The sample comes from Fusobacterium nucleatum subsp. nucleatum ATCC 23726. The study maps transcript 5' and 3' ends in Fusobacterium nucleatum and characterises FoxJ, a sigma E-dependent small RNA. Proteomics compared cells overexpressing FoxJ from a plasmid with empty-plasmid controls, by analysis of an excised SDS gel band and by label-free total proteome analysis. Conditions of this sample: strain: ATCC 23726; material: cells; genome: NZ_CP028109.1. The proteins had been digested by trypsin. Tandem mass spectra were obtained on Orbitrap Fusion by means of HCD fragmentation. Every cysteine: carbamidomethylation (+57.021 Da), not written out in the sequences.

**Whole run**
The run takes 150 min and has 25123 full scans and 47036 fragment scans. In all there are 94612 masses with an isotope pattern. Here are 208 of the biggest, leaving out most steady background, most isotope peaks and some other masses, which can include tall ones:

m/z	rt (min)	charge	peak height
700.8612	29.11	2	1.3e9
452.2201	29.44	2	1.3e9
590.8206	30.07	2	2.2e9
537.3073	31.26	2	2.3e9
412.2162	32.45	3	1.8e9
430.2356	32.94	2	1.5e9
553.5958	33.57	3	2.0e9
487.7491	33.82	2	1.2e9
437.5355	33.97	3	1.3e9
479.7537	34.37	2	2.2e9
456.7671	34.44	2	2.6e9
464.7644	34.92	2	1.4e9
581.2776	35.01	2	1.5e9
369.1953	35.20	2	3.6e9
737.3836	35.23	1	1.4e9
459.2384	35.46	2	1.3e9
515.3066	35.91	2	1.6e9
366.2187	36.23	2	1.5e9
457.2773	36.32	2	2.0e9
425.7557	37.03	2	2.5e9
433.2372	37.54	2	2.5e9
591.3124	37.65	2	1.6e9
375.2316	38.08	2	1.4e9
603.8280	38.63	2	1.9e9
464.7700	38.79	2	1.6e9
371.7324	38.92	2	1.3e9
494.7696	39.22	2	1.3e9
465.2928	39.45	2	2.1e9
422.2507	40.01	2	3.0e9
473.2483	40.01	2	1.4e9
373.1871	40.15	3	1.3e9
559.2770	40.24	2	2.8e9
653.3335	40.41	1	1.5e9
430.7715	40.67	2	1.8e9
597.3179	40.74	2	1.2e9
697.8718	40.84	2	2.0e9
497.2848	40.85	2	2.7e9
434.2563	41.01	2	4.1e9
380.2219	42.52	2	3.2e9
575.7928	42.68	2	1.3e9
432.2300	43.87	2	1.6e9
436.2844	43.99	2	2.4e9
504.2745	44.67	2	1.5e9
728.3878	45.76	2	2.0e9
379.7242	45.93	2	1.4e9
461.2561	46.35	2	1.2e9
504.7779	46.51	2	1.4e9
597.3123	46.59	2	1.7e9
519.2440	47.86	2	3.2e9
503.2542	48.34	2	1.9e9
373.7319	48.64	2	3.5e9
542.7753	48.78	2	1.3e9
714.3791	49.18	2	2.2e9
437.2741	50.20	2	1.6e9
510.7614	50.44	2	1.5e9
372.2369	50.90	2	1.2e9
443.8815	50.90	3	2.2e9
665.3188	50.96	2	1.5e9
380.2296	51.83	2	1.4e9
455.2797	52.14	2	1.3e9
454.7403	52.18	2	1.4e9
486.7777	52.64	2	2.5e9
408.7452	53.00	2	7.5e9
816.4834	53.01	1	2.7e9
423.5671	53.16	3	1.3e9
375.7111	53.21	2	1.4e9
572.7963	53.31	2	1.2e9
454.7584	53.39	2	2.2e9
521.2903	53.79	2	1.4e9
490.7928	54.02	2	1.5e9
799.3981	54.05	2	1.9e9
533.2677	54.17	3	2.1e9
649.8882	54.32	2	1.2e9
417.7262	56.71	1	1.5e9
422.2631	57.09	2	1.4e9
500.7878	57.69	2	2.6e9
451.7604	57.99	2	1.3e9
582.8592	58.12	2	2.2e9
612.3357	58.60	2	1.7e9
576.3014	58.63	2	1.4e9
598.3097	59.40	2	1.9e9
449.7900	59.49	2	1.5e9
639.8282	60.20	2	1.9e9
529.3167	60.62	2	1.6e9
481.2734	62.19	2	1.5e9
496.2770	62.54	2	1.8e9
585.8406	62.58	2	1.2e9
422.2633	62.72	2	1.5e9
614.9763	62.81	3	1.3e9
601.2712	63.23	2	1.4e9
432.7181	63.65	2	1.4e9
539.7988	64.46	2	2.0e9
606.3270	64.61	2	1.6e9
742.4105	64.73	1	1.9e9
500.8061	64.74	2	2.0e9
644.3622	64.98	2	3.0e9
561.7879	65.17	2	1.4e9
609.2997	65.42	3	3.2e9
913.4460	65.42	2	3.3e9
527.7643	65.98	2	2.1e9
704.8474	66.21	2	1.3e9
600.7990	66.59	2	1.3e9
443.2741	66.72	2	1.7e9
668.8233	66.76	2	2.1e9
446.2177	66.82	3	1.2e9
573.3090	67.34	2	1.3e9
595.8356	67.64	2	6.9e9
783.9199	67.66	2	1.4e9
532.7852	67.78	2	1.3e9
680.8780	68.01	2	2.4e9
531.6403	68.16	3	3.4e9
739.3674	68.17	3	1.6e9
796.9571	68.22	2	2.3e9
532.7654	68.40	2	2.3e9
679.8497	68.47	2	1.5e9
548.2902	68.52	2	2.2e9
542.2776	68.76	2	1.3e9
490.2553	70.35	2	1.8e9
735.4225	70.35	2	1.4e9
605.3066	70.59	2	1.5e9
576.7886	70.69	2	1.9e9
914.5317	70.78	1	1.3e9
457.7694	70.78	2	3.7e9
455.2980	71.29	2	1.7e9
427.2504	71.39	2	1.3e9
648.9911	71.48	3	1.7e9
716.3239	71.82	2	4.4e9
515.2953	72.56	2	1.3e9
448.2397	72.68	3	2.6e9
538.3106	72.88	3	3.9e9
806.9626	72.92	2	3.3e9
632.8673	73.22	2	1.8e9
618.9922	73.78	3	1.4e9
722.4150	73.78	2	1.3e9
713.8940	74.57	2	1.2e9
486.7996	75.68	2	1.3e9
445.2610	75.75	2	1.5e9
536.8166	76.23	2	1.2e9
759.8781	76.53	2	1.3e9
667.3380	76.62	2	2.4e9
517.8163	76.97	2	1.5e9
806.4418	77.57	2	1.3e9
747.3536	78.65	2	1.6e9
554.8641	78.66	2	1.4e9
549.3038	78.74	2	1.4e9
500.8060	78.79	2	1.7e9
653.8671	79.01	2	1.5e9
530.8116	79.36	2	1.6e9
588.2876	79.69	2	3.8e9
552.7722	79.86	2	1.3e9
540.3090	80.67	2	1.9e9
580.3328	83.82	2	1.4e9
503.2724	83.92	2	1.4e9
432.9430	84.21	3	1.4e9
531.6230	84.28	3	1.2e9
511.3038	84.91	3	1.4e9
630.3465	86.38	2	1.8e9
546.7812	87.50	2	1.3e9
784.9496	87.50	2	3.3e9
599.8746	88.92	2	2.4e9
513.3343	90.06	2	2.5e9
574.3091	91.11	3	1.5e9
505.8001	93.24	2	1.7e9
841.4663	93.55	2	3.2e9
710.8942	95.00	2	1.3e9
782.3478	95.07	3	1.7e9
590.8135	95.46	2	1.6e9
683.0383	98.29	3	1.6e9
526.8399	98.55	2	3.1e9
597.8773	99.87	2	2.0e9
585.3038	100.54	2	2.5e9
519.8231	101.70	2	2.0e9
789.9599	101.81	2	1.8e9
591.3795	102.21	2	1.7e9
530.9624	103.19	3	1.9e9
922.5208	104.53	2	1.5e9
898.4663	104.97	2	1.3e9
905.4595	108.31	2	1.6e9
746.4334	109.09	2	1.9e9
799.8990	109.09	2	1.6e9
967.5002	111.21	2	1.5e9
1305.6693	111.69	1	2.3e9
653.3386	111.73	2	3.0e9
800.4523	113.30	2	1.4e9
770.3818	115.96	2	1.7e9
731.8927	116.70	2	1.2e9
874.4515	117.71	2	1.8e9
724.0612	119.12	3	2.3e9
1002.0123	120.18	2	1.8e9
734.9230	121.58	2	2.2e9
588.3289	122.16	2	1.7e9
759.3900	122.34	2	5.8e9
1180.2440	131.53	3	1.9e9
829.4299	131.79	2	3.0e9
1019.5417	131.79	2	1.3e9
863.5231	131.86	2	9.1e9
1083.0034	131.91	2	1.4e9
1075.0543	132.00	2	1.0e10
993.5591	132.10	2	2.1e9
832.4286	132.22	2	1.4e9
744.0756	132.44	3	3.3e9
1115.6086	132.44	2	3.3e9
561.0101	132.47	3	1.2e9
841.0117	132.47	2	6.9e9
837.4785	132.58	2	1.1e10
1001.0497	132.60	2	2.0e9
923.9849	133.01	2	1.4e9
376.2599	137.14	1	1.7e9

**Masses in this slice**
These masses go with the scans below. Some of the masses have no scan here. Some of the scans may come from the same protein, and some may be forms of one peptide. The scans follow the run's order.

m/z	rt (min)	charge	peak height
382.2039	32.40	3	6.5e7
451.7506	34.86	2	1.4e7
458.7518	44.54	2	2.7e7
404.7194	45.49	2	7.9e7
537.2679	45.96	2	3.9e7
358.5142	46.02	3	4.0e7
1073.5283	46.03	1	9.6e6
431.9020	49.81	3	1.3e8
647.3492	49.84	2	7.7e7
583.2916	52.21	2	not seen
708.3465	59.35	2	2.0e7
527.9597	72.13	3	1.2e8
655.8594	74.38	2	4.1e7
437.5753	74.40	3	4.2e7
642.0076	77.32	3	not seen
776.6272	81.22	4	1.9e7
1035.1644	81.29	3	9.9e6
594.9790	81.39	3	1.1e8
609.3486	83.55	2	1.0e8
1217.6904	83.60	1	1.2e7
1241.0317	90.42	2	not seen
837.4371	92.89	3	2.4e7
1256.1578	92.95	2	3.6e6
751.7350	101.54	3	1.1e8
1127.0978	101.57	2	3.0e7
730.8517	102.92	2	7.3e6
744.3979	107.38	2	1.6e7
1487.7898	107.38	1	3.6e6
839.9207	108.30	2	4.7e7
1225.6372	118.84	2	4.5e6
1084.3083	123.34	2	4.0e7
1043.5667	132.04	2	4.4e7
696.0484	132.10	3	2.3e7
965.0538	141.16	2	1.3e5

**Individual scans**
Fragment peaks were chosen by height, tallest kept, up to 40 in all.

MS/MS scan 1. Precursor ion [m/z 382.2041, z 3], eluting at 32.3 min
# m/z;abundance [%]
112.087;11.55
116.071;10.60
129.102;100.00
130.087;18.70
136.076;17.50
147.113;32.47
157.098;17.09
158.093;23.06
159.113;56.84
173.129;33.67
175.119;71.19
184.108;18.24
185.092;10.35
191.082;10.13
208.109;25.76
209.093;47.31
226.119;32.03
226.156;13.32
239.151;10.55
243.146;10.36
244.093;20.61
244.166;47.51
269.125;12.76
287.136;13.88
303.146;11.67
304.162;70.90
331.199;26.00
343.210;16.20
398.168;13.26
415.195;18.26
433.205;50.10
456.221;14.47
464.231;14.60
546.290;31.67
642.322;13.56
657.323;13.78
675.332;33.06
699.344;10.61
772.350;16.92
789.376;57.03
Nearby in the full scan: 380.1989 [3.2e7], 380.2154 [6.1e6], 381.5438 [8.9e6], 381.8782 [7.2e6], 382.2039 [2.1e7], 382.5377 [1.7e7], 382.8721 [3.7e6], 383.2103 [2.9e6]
Ion assignments:
  175.119 y1 +R
  304.162 y2 +E
  433.205 y3 +E
  546.290 y4 +I
  675.332 y5 +E
  789.376 y6 +N
  158.093 y1-NH3
  287.136 y2-NH3
  415.195 y3-H2O
  657.323 y5-H2O
  772.350 y6-NH3
  112.087 immonium R-NH3
Possible sequences: {"INKNEIEER": "near certain, 99%"}
Protein: ABC transporter, ATP-binding protein (HMPREF0397_0119, D5RA84)

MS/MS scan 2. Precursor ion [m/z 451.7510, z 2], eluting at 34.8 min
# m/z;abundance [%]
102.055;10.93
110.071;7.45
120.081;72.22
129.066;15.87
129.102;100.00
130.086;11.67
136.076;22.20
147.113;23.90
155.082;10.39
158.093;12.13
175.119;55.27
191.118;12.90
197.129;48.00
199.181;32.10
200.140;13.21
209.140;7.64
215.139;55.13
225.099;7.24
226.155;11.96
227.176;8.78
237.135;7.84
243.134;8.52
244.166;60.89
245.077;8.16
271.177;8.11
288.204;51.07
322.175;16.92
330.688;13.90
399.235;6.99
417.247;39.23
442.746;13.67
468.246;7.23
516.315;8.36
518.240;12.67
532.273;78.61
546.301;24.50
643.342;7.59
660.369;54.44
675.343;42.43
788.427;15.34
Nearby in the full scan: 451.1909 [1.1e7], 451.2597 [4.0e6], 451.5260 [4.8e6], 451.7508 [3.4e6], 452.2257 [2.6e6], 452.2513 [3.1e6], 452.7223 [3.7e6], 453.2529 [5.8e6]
Ion assignments:
  175.119 y1 +R
  288.204 y2 +L
  417.247 y3 +E
  532.273 y4 +D
  660.369 y5 +K
  330.688 y5++
  243.134 b2 +EI
  158.093 y1-NH3
  271.177 y2-NH3
  399.235 y3-H2O
  643.342 y5-NH3
  322.175 y5-NH3++
  468.246 b4-H2O
  102.055 a1
  215.139 a2
  442.746 p-H2O++
  245.077 int DE
Possible sequences: {"EIKDELR": "near certain, 99%"}
Protein: N-acetylmuramoyl-L-alanine amidase (amiD, D5RC64)

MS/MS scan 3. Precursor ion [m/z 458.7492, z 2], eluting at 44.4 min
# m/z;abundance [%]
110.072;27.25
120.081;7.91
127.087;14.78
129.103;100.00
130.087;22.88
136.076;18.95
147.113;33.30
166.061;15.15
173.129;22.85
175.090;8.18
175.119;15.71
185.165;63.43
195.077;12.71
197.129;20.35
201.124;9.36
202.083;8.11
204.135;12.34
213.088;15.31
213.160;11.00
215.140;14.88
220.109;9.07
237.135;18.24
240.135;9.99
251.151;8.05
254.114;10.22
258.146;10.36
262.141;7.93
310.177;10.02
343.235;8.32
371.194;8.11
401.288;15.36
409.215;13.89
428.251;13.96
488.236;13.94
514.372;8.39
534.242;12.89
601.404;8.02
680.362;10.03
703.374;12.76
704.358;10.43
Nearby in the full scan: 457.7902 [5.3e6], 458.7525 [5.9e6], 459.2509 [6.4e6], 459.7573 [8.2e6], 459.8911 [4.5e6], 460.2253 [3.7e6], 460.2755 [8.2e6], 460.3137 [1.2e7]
Ion assignments:
  147.113 y1 +K
  310.177 y2 +Y
  680.362 y5 +LEQ
  409.215 y6++ +H
  237.135 b2 +VH
  240.135 b4++ +LE
  129.103 y1-H2O
  130.087 y1-NH3
  371.194 int LEQ
  110.072 immonium H
  136.076 immonium Y
Possible sequences: {"VHLEQYK": "near certain, 98%"}
Protein: ABC transporter, ATP-binding protein (HMPREF0397_0119, D5RA84)

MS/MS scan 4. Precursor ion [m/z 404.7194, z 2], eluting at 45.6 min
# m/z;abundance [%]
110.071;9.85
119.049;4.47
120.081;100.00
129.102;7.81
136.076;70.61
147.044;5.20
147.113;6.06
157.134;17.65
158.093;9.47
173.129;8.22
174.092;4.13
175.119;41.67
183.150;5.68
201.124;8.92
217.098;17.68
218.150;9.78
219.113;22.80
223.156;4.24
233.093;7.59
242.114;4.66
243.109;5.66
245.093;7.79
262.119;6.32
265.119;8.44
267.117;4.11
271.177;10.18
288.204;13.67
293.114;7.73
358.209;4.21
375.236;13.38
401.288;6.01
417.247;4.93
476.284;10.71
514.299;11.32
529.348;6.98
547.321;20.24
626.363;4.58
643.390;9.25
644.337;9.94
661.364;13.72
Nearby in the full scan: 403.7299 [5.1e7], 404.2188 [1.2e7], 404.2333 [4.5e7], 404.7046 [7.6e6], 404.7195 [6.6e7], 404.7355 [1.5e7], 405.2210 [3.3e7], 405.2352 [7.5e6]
Ion assignments:
  175.119 y1 +R
  288.204 y2 +I
  375.236 y3 +S
  476.284 y4 +T
  547.321 y5 +A
  661.364 y6 +N
  262.119 b2 +FN
  158.093 y1-NH3
  271.177 y2-NH3
  358.209 y3-NH3
  644.337 y6-NH3
  245.093 b2-NH3
  173.129 int SI-CO
  201.124 int SI
  120.081 immonium F
Possible sequences: {"FNATSIR": "near certain, 99%"}
Protein: N-acetylmuramoyl-L-alanine amidase (amiD, D5RC64)

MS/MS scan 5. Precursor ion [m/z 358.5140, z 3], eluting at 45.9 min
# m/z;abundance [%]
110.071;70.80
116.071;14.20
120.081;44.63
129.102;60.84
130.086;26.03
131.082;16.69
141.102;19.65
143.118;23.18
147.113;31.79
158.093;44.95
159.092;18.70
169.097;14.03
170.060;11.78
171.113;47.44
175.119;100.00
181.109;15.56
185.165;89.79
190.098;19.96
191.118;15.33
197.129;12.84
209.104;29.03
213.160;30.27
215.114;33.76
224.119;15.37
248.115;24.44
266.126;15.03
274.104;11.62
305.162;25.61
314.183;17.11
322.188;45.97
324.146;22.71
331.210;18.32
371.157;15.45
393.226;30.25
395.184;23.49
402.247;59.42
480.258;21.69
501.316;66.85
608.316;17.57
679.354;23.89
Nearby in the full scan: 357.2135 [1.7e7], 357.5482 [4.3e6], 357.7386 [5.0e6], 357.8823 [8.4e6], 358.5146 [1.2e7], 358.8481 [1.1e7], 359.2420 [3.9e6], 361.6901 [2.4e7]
Ion assignments:
  175.119 y1 +R
  322.188 y2 +F
  393.226 y3 +A
  480.258 y4 +S
  608.316 y6 +GA
  679.354 y7 +A
  395.184 b3 +AWH
  158.093 y1-NH3
  305.162 y2-NH3
  266.126 int HAG
  110.071 immonium H
  120.081 immonium F
  159.092 immonium W
Possible sequences: {"AWHAGASAFR": "near certain, 99%"}
Protein: N-acetylmuramoyl-L-alanine amidase (amiD, D5RC64)

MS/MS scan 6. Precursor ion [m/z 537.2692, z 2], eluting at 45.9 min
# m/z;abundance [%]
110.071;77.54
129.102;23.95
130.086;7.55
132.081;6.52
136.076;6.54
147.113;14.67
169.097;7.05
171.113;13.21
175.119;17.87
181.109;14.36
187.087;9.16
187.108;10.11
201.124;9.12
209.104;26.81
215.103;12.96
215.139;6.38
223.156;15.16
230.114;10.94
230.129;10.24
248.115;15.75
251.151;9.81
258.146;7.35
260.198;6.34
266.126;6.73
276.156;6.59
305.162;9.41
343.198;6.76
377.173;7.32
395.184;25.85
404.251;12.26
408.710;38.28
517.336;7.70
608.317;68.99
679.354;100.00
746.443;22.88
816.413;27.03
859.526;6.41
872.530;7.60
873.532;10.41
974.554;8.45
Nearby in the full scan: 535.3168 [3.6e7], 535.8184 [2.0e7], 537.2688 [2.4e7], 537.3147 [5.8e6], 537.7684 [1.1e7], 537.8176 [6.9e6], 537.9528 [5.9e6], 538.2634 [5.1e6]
The same neutral mass as scan 5, at another charge and at about the same time. Recurring here: that scan's b3, y1, y6 and y7.
Ion assignments:
  175.119 y1 +R
  608.317 y6
  679.354 y7 +A
  816.413 y8 +H
  408.710 y8++
  395.184 b3 +AWH
  305.162 y2-NH3
  377.173 b3-H2O
  230.129 a2
  181.109 int HA-CO
  209.104 int HA
  230.114 int ASA
  266.126 int HAG
  110.071 immonium H
Possible sequences: {"AWHAGASAFR": "very likely, 90%"}
Protein: N-acetylmuramoyl-L-alanine amidase (amiD, D5RC64)

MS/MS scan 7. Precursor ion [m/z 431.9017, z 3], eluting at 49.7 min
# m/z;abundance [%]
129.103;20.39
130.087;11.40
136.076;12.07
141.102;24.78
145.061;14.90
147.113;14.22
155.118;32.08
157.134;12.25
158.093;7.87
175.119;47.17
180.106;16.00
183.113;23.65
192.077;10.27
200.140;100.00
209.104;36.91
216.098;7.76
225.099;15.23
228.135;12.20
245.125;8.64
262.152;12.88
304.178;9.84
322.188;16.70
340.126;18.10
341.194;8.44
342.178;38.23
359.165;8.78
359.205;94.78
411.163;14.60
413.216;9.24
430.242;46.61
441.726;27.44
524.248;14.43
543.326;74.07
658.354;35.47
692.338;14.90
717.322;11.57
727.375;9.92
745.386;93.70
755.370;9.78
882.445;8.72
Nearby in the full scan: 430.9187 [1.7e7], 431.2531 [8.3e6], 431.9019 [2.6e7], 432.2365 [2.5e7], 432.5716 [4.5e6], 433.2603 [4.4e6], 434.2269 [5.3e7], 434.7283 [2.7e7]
Ion assignments:
  175.119 y1 +R
  262.152 y2 +S
  359.205 y3 +P
  180.106 y3++
  430.242 y4 +A
  543.326 y5 +I
  658.354 y6 +D
  745.386 y7 +S
  882.445 y8 +H
  441.726 y8++
  228.135 b2 +NI
  158.093 y1-NH3
  245.125 y2-NH3
  341.194 y3-H2O
  342.178 y3-NH3
  413.216 y4-NH3
  727.375 y7-H2O
  200.140 a2
  209.104 int AH
  225.099 int HS
  322.188 int LAH
  340.126 int HSD
  411.163 int AHSD
Possible sequences: {"NILAHSDIAPSR": "near certain, 99%"}
Protein: N-acetylmuramoyl-L-alanine amidase (amiD, D5RC64)

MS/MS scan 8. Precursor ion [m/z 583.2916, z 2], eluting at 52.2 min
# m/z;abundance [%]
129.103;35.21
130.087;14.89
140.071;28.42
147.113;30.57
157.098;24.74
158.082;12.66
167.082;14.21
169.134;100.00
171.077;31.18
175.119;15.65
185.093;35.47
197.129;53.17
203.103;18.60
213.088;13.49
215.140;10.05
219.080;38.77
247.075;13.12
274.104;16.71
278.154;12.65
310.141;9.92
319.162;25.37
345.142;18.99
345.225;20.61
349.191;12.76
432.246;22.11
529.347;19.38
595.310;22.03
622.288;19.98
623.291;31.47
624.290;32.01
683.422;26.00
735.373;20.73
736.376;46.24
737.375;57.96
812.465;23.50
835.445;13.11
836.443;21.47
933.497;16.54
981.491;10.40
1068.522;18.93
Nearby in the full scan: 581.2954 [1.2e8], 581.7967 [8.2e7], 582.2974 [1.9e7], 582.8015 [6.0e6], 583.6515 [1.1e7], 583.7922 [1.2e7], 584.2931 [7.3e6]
Ion assignments:
  147.113 y1 +K
  319.162 y3 +GD
  432.246 y4 +I
  595.310 y5 +Y
  981.491 y9
  1068.522 y10 +S
  185.093 b2 +PS
  129.103 y1-H2O
  130.087 y1-NH3
  167.082 b2-H2O
  157.098 a2
  274.104 int SGE
Possible sequences: {"PSSGEIYIGDK": "near certain, 99%"}
Protein: ABC transporter, ATP-binding protein (HMPREF0397_0119, D5RA84)

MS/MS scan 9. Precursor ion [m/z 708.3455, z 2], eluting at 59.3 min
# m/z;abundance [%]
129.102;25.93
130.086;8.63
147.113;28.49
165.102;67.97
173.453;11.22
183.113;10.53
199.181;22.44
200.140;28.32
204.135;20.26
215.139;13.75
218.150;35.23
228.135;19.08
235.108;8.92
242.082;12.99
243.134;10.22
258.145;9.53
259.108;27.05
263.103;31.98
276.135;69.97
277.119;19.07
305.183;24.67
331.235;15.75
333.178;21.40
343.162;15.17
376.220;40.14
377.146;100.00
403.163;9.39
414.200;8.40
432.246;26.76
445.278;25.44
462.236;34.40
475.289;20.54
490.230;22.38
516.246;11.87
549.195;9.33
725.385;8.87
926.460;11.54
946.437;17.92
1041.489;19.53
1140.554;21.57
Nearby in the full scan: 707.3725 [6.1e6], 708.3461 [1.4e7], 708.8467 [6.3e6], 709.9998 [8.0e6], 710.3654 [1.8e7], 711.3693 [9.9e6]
Ion assignments:
  147.113 y1 +K
  204.135 y2 +G
  305.183 y3 +T
  376.220 y4 +A
  475.289 y5 +V
  725.385 y7 +SY
  926.460 y9 +SN
  1041.489 y10 +D
  1140.554 y11 +V
  276.135 b2 +FQ
  490.230 b4 +VD
  129.102 y1-H2O
  130.086 y1-NH3
  259.108 b2-NH3
  462.236 a4
  343.162 int QVD
Possible sequences: {"FQVDSNSYVATGK": "near certain, 99%"}
Protein: N-acetylmuramoyl-L-alanine amidase (amiD, D5RC64)

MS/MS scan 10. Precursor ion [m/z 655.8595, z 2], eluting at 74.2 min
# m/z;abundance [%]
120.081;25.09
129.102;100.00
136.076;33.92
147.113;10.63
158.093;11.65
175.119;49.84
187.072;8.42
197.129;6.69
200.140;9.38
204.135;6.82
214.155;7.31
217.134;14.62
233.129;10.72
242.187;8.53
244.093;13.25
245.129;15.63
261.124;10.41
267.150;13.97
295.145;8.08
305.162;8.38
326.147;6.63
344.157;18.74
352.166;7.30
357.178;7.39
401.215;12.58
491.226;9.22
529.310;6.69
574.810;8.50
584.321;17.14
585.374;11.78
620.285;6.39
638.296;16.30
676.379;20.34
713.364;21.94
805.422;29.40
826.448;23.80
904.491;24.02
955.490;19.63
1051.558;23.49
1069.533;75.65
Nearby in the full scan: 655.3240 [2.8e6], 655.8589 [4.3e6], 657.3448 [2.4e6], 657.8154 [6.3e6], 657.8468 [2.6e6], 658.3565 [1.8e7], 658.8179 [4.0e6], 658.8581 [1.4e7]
Ion assignments:
  175.119 y1 +R
  584.321 y4 +YVF
  713.364 y5 +E
  826.448 y6 +I
  955.490 y7 +E
  1069.533 y8 +N
  242.187 b2 +LK
  158.093 y1-NH3
  305.162 y2-NH3
  244.093 int NE
  357.178 int NEI
  120.081 immonium F
  136.076 immonium Y
Possible sequences: {"LKNEIEYVFR": "near certain, 98%"}
Protein: Transcriptional regulator, Rrf2 family (HMPREF0397_0942, D5RCK7)

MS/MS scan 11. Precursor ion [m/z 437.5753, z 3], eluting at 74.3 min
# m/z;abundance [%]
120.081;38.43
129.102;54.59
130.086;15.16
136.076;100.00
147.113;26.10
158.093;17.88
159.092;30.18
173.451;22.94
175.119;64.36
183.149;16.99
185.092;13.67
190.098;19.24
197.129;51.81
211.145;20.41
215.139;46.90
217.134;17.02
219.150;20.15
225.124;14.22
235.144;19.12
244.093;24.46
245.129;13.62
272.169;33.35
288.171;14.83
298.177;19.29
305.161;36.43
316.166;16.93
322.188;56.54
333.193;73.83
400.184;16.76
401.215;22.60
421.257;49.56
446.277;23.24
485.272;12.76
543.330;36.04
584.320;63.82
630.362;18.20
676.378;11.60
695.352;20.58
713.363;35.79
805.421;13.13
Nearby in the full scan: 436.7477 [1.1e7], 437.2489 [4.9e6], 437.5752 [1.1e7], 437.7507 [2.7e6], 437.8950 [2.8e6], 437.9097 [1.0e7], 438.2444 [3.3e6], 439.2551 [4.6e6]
Same neutral mass as scan 10, at another charge and at about the same time. Shared peaks include that scan's y1, y4 and y5.
Ion assignments:
  175.119 y1 +R
  322.188 y2 +F
  421.257 y3 +V
  584.320 y4 +Y
  713.363 y5 +E
  485.272 b4
  158.093 y1-NH3
  305.161 y2-NH3
  695.352 y5-H2O
  244.093 int NE
  120.081 immonium F
  136.076 immonium Y
Possible sequences: {"LKNEIEYVFR": "near certain, 99%"}
Protein: Transcriptional regulator, Rrf2 family (HMPREF0397_0942, D5RCK7)

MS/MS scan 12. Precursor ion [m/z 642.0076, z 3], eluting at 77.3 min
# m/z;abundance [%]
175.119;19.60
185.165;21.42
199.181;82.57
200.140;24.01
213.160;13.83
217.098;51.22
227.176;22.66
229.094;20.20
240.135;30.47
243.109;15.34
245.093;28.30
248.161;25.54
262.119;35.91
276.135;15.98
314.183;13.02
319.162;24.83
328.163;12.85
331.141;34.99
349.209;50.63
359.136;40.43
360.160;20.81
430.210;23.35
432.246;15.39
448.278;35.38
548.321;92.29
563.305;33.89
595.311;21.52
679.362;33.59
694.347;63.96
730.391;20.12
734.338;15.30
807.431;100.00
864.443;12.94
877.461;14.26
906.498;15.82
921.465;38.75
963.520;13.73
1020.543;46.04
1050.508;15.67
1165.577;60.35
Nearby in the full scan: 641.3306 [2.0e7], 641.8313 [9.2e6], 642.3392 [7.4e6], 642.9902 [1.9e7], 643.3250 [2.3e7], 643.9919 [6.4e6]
Against scan 8, the neutral mass is about 758.43 Da heavier. Recurring here: that scan's y3, y4 and y5.
Ion assignments:
  319.162 y3 +GDK
  432.246 y4 +I
  595.311 y5 +Y
  1165.577 y11
  227.176 b2 +LI
  1050.508 y10-H2O
  199.181 a2
Possible sequences: {"LIAGFEKPSSGEIYIGDK": "very likely, 90%"}
Protein: ABC transporter, ATP-binding protein (HMPREF0397_0119, D5RA84)
Likely co-fragmented peptide: FNGGVIMDVTTK, 2+, precursor 641.33. Ions: y2 248.161, b2 262.119, y3 349.209, y4 448.278, y5 563.305, y6 694.347, y7 807.431, y8 906.498, y9 963.520, y10 1020.543

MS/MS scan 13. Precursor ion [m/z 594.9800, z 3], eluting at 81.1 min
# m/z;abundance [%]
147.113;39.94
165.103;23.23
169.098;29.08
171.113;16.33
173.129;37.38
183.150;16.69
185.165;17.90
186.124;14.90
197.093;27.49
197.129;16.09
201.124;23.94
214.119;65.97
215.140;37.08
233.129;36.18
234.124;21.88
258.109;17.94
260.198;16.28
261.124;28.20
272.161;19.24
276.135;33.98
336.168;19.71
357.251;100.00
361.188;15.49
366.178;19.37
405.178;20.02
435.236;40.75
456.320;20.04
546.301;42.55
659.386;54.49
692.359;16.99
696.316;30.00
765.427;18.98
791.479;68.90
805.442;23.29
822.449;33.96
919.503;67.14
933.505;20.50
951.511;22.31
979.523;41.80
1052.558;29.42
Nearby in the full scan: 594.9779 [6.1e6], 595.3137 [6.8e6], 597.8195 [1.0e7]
Ion assignments:
  147.113 y1 +K
  260.198 y2 +L
  357.251 y3 +P
  456.320 y4 +V
  791.479 y7 +PTH
  951.511 y8 +C
  1052.558 y9 +T
  214.119 b2 +VN
  361.188 b3 +F
  933.505 y8-H2O
  197.093 b2-NH3
  186.124 a2
  336.168 int PTH
  405.178 int FQE
  435.236 int PTHV
Possible sequences: {"VNFQELTCPTHVPLK": "toss-up, 50%", "VNFQELTCPTHVPIK": "toss-up, 50%"}
These differ only by I and L, which have the same mass.
Protein: Transcriptional regulator, Rrf2 family (HMPREF0397_0942, D5RCK7)
Likely co-fragmented peptide: LGVPYITVNGR, 2+, precursor 594.84. Ions: b2 171.113, y5 546.301, y6 659.386, y7 822.449, y8 919.503

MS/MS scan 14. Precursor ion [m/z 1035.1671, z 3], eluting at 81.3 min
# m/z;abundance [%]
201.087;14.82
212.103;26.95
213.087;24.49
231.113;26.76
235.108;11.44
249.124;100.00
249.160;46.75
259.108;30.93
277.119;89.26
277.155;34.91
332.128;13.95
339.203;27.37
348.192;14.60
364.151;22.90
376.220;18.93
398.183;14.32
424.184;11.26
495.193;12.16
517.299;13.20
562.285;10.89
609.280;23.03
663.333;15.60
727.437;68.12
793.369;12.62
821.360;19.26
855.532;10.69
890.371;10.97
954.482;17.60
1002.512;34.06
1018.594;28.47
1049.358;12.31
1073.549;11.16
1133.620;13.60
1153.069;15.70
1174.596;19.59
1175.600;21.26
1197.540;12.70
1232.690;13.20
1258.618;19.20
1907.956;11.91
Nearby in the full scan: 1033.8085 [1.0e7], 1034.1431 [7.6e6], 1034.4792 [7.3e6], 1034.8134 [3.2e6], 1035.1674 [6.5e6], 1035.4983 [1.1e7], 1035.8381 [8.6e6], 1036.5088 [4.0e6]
Ion assignments:
  517.299 y4
  727.437 y6 +PI
  855.532 y7 +K
  1018.594 y8 +Y
  1133.620 y9 +D
  1232.690 y10 +V
  1907.956 y15
  954.482 y15++
  1153.069 y18++ +PYH
  1258.618 y20++ +PN
  277.119 b2 +EF
  259.108 b2-H2O
  249.124 a2
  348.192 a3
  212.103 int PN
  213.087 int PD
  339.203 int PIQ
  398.183 int PYH
  424.184 int PDPN
  609.280 int PNPYH
Possible sequences: {"EFVPDPNPYHPYDHYVDYKPIQIEK": "very likely, 90%"}
Protein: N-acetylmuramoyl-L-alanine amidase (amiD, D5RC64)

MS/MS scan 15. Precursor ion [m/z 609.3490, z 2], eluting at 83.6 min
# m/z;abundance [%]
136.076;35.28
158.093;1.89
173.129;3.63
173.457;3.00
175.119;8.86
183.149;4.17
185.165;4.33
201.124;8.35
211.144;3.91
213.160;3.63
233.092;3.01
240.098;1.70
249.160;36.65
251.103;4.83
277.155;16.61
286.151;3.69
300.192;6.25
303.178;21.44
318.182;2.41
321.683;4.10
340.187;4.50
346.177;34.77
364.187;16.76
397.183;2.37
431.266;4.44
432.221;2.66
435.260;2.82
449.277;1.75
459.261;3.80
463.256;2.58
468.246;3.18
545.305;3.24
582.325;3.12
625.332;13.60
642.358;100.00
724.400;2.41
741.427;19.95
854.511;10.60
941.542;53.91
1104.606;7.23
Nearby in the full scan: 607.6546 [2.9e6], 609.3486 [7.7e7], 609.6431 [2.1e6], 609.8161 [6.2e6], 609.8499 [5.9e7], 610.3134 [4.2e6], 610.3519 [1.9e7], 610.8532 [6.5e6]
Ion assignments:
  175.119 y1 +R
  303.178 y2 +Q
  432.221 y3 +E
  545.305 y4 +L
  642.358 y5 +P
  321.683 y5++
  741.427 y6 +V
  854.511 y7 +L
  941.542 y8 +S
  1104.606 y9 +Y
  277.155 b2 +IY
  364.187 b3 +S
  158.093 y1-NH3
  286.151 y2-NH3
  625.332 y5-NH3
  724.400 y6-NH3
  346.177 b3-H2O
  459.261 b4-H2O
  249.160 a2
  173.129 int SL-CO
  183.149 int PL-CO
  185.165 int LV-CO
  201.124 int SL
  211.144 int PL
  213.160 int LV
  233.092 int YS-H2O
  251.103 int YS
  300.192 int SLV
  340.187 int PLE
  463.256 int YSLV
  468.246 int PLEQ
  136.076 immonium Y
Possible sequences: {"IYSLVPLEQR": "near certain, 99%"}
Protein: N-acetylmuramoyl-L-alanine amidase (amiD, D5RC64)

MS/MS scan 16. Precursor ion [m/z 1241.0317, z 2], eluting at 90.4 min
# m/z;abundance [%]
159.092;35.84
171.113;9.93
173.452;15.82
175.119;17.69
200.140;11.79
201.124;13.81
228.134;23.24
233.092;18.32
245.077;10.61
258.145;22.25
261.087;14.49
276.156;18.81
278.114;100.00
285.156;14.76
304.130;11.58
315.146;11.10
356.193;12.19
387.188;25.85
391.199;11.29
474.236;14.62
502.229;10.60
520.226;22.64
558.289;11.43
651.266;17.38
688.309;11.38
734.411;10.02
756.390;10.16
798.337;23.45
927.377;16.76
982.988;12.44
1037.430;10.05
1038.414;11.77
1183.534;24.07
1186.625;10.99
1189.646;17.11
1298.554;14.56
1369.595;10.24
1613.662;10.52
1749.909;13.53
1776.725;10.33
Ion assignments:
  276.156 y2 +EK
  520.226 y4 +DE
  651.266 y5 +M
  798.337 y6 +F
  927.377 y7 +E
  1183.534 y9 +KQ
  1369.595 y11 +AD
  1613.662 y13 +DE
  1776.725 y14 +Y
  278.114 b2 +YN
  391.199 b3 +I
  258.145 y2-H2O
  387.188 y3-H2O
  1037.430 y8-H2O
  1038.414 y8-NH3
  261.087 b2-NH3
  502.229 b5-NH3
  688.309 b6-NH3
  171.113 int IG
  200.140 int NI-CO
  228.134 int NI
  245.077 int DE
  285.156 int NIG
  315.146 int GAW
  356.193 int NIGA
  159.092 immonium W
Possible sequences: {"YNIGAWYDEADKQEFMDEEK": "near certain, 99%"}
Protein: N-acetylmuramoyl-L-alanine amidase (amiD, D5RC64)

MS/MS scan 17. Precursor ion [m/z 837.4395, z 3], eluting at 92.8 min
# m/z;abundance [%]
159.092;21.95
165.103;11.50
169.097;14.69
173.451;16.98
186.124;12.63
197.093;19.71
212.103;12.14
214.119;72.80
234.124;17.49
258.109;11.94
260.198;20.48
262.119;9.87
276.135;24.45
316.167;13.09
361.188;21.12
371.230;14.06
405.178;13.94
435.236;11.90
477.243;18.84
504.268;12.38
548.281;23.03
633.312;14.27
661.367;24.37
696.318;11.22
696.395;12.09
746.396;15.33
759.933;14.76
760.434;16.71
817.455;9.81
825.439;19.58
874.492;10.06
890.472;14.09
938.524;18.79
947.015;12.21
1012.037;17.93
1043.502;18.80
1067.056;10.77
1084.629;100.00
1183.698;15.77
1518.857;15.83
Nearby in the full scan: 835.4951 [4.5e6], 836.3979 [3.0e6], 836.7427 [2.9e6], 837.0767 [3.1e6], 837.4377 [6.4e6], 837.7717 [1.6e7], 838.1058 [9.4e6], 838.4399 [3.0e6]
Ion assignments:
  260.198 y2 +IK
  504.268 y4 +DE
  633.312 y5 +E
  746.396 y6 +I
  874.492 y7 +K
  1084.629 y9 +PL
  1183.698 y10 +V
  1518.857 y13 +PTH
  759.933 y13++
  890.472 y15++ +TC
  947.015 y16++ +L
  214.119 b2 +VN
  361.188 b3 +F
  371.230 y3-H2O
  1067.056 y18-NH3++
  197.093 b2-NH3
  186.124 a2
  234.124 int NF-CO
  258.109 int QE
  262.119 int NF
  276.135 int FQ
  405.178 int FQE
  435.236 int PTHV
  696.395 int PLKIED
  760.434 y13++ isotope
Possible sequences: {"VNFQELTCPTHVPLKIEDEIK": "toss-up, 50%", "VNFQELTCPTHVPIKIEDEIK": "toss-up, 50%"}
These differ only by I and L, which have the same mass.
Protein: Transcriptional regulator, Rrf2 family (HMPREF0397_0942, D5RCK7)

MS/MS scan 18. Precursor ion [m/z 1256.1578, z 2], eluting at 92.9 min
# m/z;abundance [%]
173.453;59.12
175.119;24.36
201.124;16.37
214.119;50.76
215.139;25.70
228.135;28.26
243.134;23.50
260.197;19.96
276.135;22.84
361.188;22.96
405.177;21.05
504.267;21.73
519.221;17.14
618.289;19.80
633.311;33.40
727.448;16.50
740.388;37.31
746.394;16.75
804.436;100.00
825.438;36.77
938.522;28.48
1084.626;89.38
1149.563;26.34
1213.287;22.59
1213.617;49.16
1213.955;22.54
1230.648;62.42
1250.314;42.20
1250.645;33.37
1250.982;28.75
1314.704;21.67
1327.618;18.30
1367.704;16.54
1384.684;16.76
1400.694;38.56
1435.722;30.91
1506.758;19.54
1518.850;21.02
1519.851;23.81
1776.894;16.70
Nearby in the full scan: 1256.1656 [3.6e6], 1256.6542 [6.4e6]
Ion assignments:
  260.197 y2 +IK
  504.267 y4 +DE
  633.311 y5 +E
  746.394 y6 +I
  1084.626 y9 +PLK
  1518.850 y13
  214.119 b2 +VN
  361.188 b3 +F
  618.289 b5 +QE
  1327.618 b11
  405.177 int FQE
  519.221 int NFQE
  1519.851 y13 isotope
Possible sequences: {"VNFQELTCPTHVPLKIEDEIK selected as M+1": "toss-up, 50%", "VNFQELTCPTHVPIKIEDEIK selected as M+1": "toss-up, 50%"}
These differ only by I and L, which have the same mass.
Protein: Transcriptional regulator, Rrf2 family (HMPREF0397_0942, D5RCK7)

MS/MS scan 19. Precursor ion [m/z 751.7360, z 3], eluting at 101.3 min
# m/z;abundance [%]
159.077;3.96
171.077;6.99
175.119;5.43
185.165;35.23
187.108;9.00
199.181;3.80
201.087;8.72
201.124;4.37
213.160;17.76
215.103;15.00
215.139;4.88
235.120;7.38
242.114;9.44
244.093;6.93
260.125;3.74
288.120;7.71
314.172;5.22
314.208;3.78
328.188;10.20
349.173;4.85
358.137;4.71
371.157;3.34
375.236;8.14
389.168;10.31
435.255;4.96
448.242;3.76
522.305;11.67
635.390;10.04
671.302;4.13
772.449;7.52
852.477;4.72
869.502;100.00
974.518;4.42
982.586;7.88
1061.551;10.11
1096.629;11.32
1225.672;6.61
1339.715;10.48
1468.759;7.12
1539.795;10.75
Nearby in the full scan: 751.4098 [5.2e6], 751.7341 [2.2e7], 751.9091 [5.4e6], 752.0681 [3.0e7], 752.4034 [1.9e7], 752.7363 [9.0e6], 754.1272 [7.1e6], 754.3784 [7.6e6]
Ion assignments:
  175.119 y1 +R
  375.236 y3 +SI
  522.305 y4 +F
  635.390 y5 +L
  772.449 y6 +H
  869.502 y7 +P
  435.255 y7++
  982.586 y8 +I
  1096.629 y9 +N
  1225.672 y10 +E
  1339.715 y11 +N
  1468.759 y12 +E
  1539.795 y13 +A
  213.160 b2 +IV
  314.208 b3 +T
  852.477 y7-NH3
  1061.551 y19-H2O++
  185.165 a2
  159.077 int SA
  201.087 int AE
  201.124 int VT
  235.120 int PH
  242.114 int TSA-H2O
  244.093 int EN
  260.125 int TSA
  288.120 int SAE
  314.172 int AEI
  358.137 int NEN
  389.168 int TSAE
Possible sequences: {"IVTSAEIAENENIPHLFSIR": "near certain, 99%"}
Protein: Transcriptional regulator, Rrf2 family (HMPREF0397_0942, D5RCK7)
Likely co-fragmented peptide: DVLLSGGDALLVSDK, 2+, precursor 751.41. Ions: b2 215.103, b3 328.188, y3 349.173, y4 448.242, y10 974.518

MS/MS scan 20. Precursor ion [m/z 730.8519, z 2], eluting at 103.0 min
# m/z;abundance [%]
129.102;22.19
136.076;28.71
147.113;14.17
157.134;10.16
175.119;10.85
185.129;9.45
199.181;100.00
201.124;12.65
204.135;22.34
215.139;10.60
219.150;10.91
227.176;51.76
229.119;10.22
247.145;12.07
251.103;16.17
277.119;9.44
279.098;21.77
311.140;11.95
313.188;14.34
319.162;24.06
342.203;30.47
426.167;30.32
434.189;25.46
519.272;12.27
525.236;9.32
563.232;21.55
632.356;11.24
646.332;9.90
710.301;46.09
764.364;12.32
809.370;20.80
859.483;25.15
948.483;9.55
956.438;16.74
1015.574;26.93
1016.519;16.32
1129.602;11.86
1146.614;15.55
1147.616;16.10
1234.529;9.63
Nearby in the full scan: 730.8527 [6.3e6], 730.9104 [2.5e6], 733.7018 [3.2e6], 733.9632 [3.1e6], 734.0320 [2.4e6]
Ion assignments:
  147.113 y1 +K
  204.135 y2 +G
  319.162 y3 +D
  434.189 y4 +D
  563.232 y5 +E
  710.301 y6 +F
  809.370 y7 +V
  956.438 y8 +F
  1234.529 y10 +DY
  227.176 b2 +IL
  342.203 b3 +D
  129.102 y1-H2O
  199.181 a2
  201.124 int LD-CO
  219.150 int FV-CO
  229.119 int LD
  247.145 int FV
  251.103 int DY-CO
  277.119 int FE
  279.098 int DY
  311.140 int YF
  426.167 int DYF
  525.236 int DYFV
  136.076 immonium Y
Possible sequences: {"ILDYFVFEDDGK": "near certain, 99%"}
Protein: ABC transporter, ATP-binding protein (HMPREF0397_0119, D5RA84)

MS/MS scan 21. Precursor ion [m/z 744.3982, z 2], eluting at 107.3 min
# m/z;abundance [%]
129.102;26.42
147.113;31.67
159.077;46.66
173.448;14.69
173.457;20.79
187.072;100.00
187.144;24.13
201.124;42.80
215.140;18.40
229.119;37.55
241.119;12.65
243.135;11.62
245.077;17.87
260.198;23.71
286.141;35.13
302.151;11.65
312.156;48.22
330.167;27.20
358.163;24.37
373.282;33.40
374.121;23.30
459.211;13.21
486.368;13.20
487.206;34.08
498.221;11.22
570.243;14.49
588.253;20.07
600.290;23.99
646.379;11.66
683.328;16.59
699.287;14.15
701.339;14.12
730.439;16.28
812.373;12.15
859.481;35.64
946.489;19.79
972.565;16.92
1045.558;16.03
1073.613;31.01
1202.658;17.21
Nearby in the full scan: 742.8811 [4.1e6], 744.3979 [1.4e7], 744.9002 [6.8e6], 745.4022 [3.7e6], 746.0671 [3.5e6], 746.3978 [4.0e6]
Ion assignments:
  147.113 y1 +K
  260.198 y2 +I
  373.282 y3 +I
  486.368 y4 +I
  730.439 y6 +DE
  859.481 y7 +E
  972.565 y8 +I
  1073.613 y9 +T
  1202.658 y10 +E
  187.072 b2 +DA
  286.141 b3 +V
  129.102 y1-H2O
  498.221 b5-H2O
  159.077 a2
  187.144 int TI-CO
  201.124 int VE-CO
  215.140 int TI
  229.119 int VE
  243.135 int IE
  245.077 int ED
  312.156 int VET-H2O
  330.167 int VET
  358.163 int IED
  374.121 int EDE
  459.211 int TIED
  487.206 int IEDE
Possible sequences: {"DAVETIEDEIIIK": "near certain, 99%"}
Protein: Transcriptional regulator, Rrf2 family (HMPREF0397_0942, D5RCK7)

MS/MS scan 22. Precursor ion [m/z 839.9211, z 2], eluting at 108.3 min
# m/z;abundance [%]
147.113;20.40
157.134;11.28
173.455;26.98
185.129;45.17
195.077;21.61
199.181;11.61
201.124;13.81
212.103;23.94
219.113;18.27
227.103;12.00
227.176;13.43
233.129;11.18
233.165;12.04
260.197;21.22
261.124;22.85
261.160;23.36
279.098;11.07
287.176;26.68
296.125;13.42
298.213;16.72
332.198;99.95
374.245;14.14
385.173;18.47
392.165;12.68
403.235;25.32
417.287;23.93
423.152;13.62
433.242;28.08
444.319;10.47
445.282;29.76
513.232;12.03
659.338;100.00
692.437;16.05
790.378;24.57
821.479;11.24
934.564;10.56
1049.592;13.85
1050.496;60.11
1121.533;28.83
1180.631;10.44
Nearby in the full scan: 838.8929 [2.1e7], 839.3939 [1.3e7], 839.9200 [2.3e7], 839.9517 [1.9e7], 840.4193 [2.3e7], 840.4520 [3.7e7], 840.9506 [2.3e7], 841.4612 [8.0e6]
Ion assignments:
  147.113 y1 +K
  260.197 y2 +L
  444.319 y4 +AI
  692.437 y6 +TF
  821.479 y7 +E
  934.564 y8 +L
  1049.592 y9 +D
  1180.631 y10 +M
  212.103 b2 +NP
  195.077 b2-NH3
  296.125 b3-NH3
Possible sequences: {"NPTGEMDLETFAILK": "near certain, 99%"}
Protein: N-acetylmuramoyl-L-alanine amidase (amiD, D5RC64)
Likely co-fragmented peptide: IAFLIAPYMPESAQK, 2+, precursor 839.95. Ions: b2 185.129, b3 332.198, y4 433.242, b4 445.282, y6 659.338, y7 790.378, y9 1050.496, y10 1121.533

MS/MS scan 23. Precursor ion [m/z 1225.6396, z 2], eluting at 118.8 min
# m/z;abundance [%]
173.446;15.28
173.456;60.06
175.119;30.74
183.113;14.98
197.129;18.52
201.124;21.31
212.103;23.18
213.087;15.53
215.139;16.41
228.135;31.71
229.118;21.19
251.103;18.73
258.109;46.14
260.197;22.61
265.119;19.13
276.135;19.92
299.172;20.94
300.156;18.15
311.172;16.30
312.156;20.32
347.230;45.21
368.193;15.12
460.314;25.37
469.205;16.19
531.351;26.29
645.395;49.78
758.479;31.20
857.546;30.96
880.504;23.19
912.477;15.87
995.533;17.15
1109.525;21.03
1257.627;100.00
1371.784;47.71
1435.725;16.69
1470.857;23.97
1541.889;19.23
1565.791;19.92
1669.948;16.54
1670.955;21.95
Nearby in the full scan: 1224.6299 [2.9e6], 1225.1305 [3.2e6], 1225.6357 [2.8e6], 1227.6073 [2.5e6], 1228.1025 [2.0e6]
Ion assignments: none
Possible sequences: unknown

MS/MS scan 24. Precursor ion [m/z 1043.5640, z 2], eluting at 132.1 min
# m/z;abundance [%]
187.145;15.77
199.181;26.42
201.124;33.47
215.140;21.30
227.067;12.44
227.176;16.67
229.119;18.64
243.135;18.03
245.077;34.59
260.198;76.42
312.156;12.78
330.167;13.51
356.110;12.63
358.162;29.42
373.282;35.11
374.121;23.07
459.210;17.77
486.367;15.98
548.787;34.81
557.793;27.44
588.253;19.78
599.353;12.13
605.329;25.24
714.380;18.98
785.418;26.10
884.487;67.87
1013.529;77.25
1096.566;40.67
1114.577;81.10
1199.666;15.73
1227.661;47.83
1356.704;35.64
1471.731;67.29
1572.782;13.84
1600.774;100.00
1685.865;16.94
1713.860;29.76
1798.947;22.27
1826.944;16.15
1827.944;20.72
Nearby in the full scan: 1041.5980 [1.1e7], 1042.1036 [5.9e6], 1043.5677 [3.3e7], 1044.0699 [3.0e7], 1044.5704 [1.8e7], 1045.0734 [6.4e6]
Compared with scan 21, this peptide measures about 598.33 Da heavier. Recurring here: that scan's y2, y3 and y4. Moved by the same mass: scan 21's b2 to 785.418 (b7 here), b3 to 884.487 (b8 here).
Ion assignments:
  260.198 y2 +IK
  373.282 y3 +I
  486.367 y4 +I
  229.119 b2 +DI
  330.167 b3 +T
  599.353 b5 +LR
  714.380 b6 +D
  785.418 b7 +A
  884.487 b8 +V
  1013.529 b9 +E
  1114.577 b10 +T
  557.793 b10++
  1227.661 b11 +I
  1356.704 b12 +E
  1471.731 b13 +D
  1600.774 b14 +E
  1713.860 b15 +I
  1826.944 b16 +I
  312.156 b3-H2O
  1096.566 b10-H2O
  548.787 b10-H2O++
  605.329 b11-H2O++
  201.124 a2
  1199.666 a11
  1572.782 a14
  1685.865 a15
  1798.947 a16
  187.145 int IT-CO
  199.181 int II-CO
  215.140 int IT
  227.067 int ED-H2O
  227.176 int II
  243.135 int IE
  245.077 int ED
  356.110 int EDE-H2O
  358.162 int IED
  374.121 int EDE
  459.210 int TIED
  1827.944 b16 isotope
Possible sequences: {"DITLRDAVETIEDEIIIK": "near certain, 99%"}
Protein: Transcriptional regulator, Rrf2 family (HMPREF0397_0942, D5RCK7)

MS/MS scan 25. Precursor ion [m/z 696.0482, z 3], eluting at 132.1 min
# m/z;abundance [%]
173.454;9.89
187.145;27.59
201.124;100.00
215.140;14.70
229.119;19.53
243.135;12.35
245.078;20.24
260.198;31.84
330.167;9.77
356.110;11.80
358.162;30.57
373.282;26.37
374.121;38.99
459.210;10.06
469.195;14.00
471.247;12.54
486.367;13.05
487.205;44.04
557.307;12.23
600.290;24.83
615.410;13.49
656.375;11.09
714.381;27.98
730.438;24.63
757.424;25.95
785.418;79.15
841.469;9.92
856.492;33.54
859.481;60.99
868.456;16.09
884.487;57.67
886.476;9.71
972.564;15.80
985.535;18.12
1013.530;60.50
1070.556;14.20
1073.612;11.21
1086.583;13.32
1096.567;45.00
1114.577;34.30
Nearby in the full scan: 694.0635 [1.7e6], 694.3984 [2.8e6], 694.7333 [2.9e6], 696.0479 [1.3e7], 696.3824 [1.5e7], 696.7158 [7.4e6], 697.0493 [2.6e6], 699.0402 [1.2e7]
The same neutral mass as scan 24, in a different charge state and at about the same time. Recurring here: that scan's b6, b7, b8, b9, b10, y2, y3 and y4.
Ion assignments:
  260.198 y2 +IK
  373.282 y3 +I
  187.145 y3++
  486.367 y4 +I
  615.410 y5 +E
  730.438 y6 +D
  859.481 y7 +E
  972.564 y8 +I
  1073.612 y9 +T
  229.119 b2 +DI
  330.167 b3 +T
  714.381 b6 +LRD
  785.418 b7 +A
  884.487 b8 +V
  1013.530 b9 +E
  1114.577 b10 +T
  841.469 y7-H2O
  1096.567 b10-H2O
  201.124 a2
  757.424 a7
  856.492 a8
  985.535 a9
  1086.583 a10
  215.140 int IT
  243.135 int IE
  245.078 int ED
  356.110 int EDE-H2O
  358.162 int IED
  374.121 int EDE
  459.210 int TIED
  471.247 int DEII
  487.205 int IEDE
Possible sequences: {"DITLRDAVETIEDEIIIK": "near certain, 99%"}
Protein: Transcriptional regulator, Rrf2 family (HMPREF0397_0942, D5RCK7)

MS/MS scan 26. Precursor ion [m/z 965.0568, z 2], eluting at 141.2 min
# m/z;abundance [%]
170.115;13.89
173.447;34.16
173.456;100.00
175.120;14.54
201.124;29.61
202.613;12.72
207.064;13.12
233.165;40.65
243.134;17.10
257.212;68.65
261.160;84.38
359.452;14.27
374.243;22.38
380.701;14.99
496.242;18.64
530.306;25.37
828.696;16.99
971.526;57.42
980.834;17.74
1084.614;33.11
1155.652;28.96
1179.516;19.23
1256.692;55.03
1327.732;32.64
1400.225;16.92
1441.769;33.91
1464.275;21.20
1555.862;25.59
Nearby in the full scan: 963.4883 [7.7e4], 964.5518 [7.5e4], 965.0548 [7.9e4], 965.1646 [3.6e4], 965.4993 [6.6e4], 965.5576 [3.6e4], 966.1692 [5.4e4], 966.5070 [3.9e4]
Ion assignments: none
Possible sequences: no reliable match

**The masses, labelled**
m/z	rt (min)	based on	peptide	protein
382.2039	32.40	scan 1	INKNEIEER	ABC transporter, ATP-binding protein (D5RA84)
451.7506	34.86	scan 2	EIKDELR	amiD
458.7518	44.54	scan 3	VHLEQYK	ABC transporter, ATP-binding protein (D5RA84)
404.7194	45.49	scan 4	FNATSIR	amiD
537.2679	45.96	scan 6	AWHAGASAFR	amiD
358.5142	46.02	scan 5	AWHAGASAFR	amiD
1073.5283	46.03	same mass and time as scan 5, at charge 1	AWHAGASAFR	amiD
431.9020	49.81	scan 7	NILAHSDIAPSR	amiD
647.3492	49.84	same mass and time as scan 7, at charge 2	NILAHSDIAPSR	amiD
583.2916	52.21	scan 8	PSSGEIYIGDK	ABC transporter, ATP-binding protein (D5RA84)
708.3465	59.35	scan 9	FQVDSNSYVATGK	amiD
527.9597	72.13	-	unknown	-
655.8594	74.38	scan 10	LKNEIEYVFR	Transcriptional regulator, Rrf2 family (D5RCK7)
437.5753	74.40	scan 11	LKNEIEYVFR	Transcriptional regulator, Rrf2 family (D5RCK7)
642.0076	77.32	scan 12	LIAGFEKPSSGEIYIGDK	ABC transporter, ATP-binding protein (D5RA84)
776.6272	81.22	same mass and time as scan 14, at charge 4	EFVPDPNPYHPYDHYVDYKPIQIEK	amiD
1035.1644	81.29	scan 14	EFVPDPNPYHPYDHYVDYKPIQIEK	amiD
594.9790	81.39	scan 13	VNFQELTCPTHVPLK (I or L uncertain)	Transcriptional regulator, Rrf2 family (D5RCK7)
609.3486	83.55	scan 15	IYSLVPLEQR	amiD
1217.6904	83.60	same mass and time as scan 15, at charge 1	IYSLVPLEQR	amiD
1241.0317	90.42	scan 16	YNIGAWYDEADKQEFMDEEK	amiD
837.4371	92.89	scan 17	VNFQELTCPTHVPLKIEDEIK (I or L uncertain)	Transcriptional regulator, Rrf2 family (D5RCK7)
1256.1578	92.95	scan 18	VNFQELTCPTHVPLKIEDEIK selected as M+1 (I or L uncertain)	Transcriptional regulator, Rrf2 family (D5RCK7)
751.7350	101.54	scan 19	IVTSAEIAENENIPHLFSIR	Transcriptional regulator, Rrf2 family (D5RCK7)
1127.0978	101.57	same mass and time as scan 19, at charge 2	IVTSAEIAENENIPHLFSIR	Transcriptional regulator, Rrf2 family (D5RCK7)
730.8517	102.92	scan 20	ILDYFVFEDDGK	ABC transporter, ATP-binding protein (D5RA84)
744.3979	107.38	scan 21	DAVETIEDEIIIK	Transcriptional regulator, Rrf2 family (D5RCK7)
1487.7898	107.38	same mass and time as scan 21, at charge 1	DAVETIEDEIIIK	Transcriptional regulator, Rrf2 family (D5RCK7)
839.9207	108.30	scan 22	NPTGEMDLETFAILK	amiD
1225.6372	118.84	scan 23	unknown	-
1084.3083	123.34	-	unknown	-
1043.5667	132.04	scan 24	DITLRDAVETIEDEIIIK	Transcriptional regulator, Rrf2 family (D5RCK7)
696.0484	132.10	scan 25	DITLRDAVETIEDEIIIK	Transcriptional regulator, Rrf2 family (D5RCK7)
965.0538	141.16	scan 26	unknown	-

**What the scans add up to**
- Scans 1, 3, 8, 12 and 20: 5 peptides of ABC transporter, ATP-binding protein (HMPREF0397_0119, D5RA84). These scans cover residues 48-65, 109-117, 125-131 and 338-349 of its 356 residues.
- Scans 2, 4, 5, 6, 7, 9, 14, 15, 16 and 22: 9 peptides of N-acetylmuramoyl-L-alanine amidase (amiD, D5RC64). These scans cover residues 50-62, 104-123, 145-169, 187-198, 215-248 and 279-293 of its 301 residues.
- Scans 10, 11, 13, 17, 18, 19, 21, 24 and 25: 6 peptides of Transcriptional regulator, Rrf2 family (HMPREF0397_0942, D5RCK7). These scans cover residues 3-12, 25-44, 73-90 and 122-142 of its 142 residues.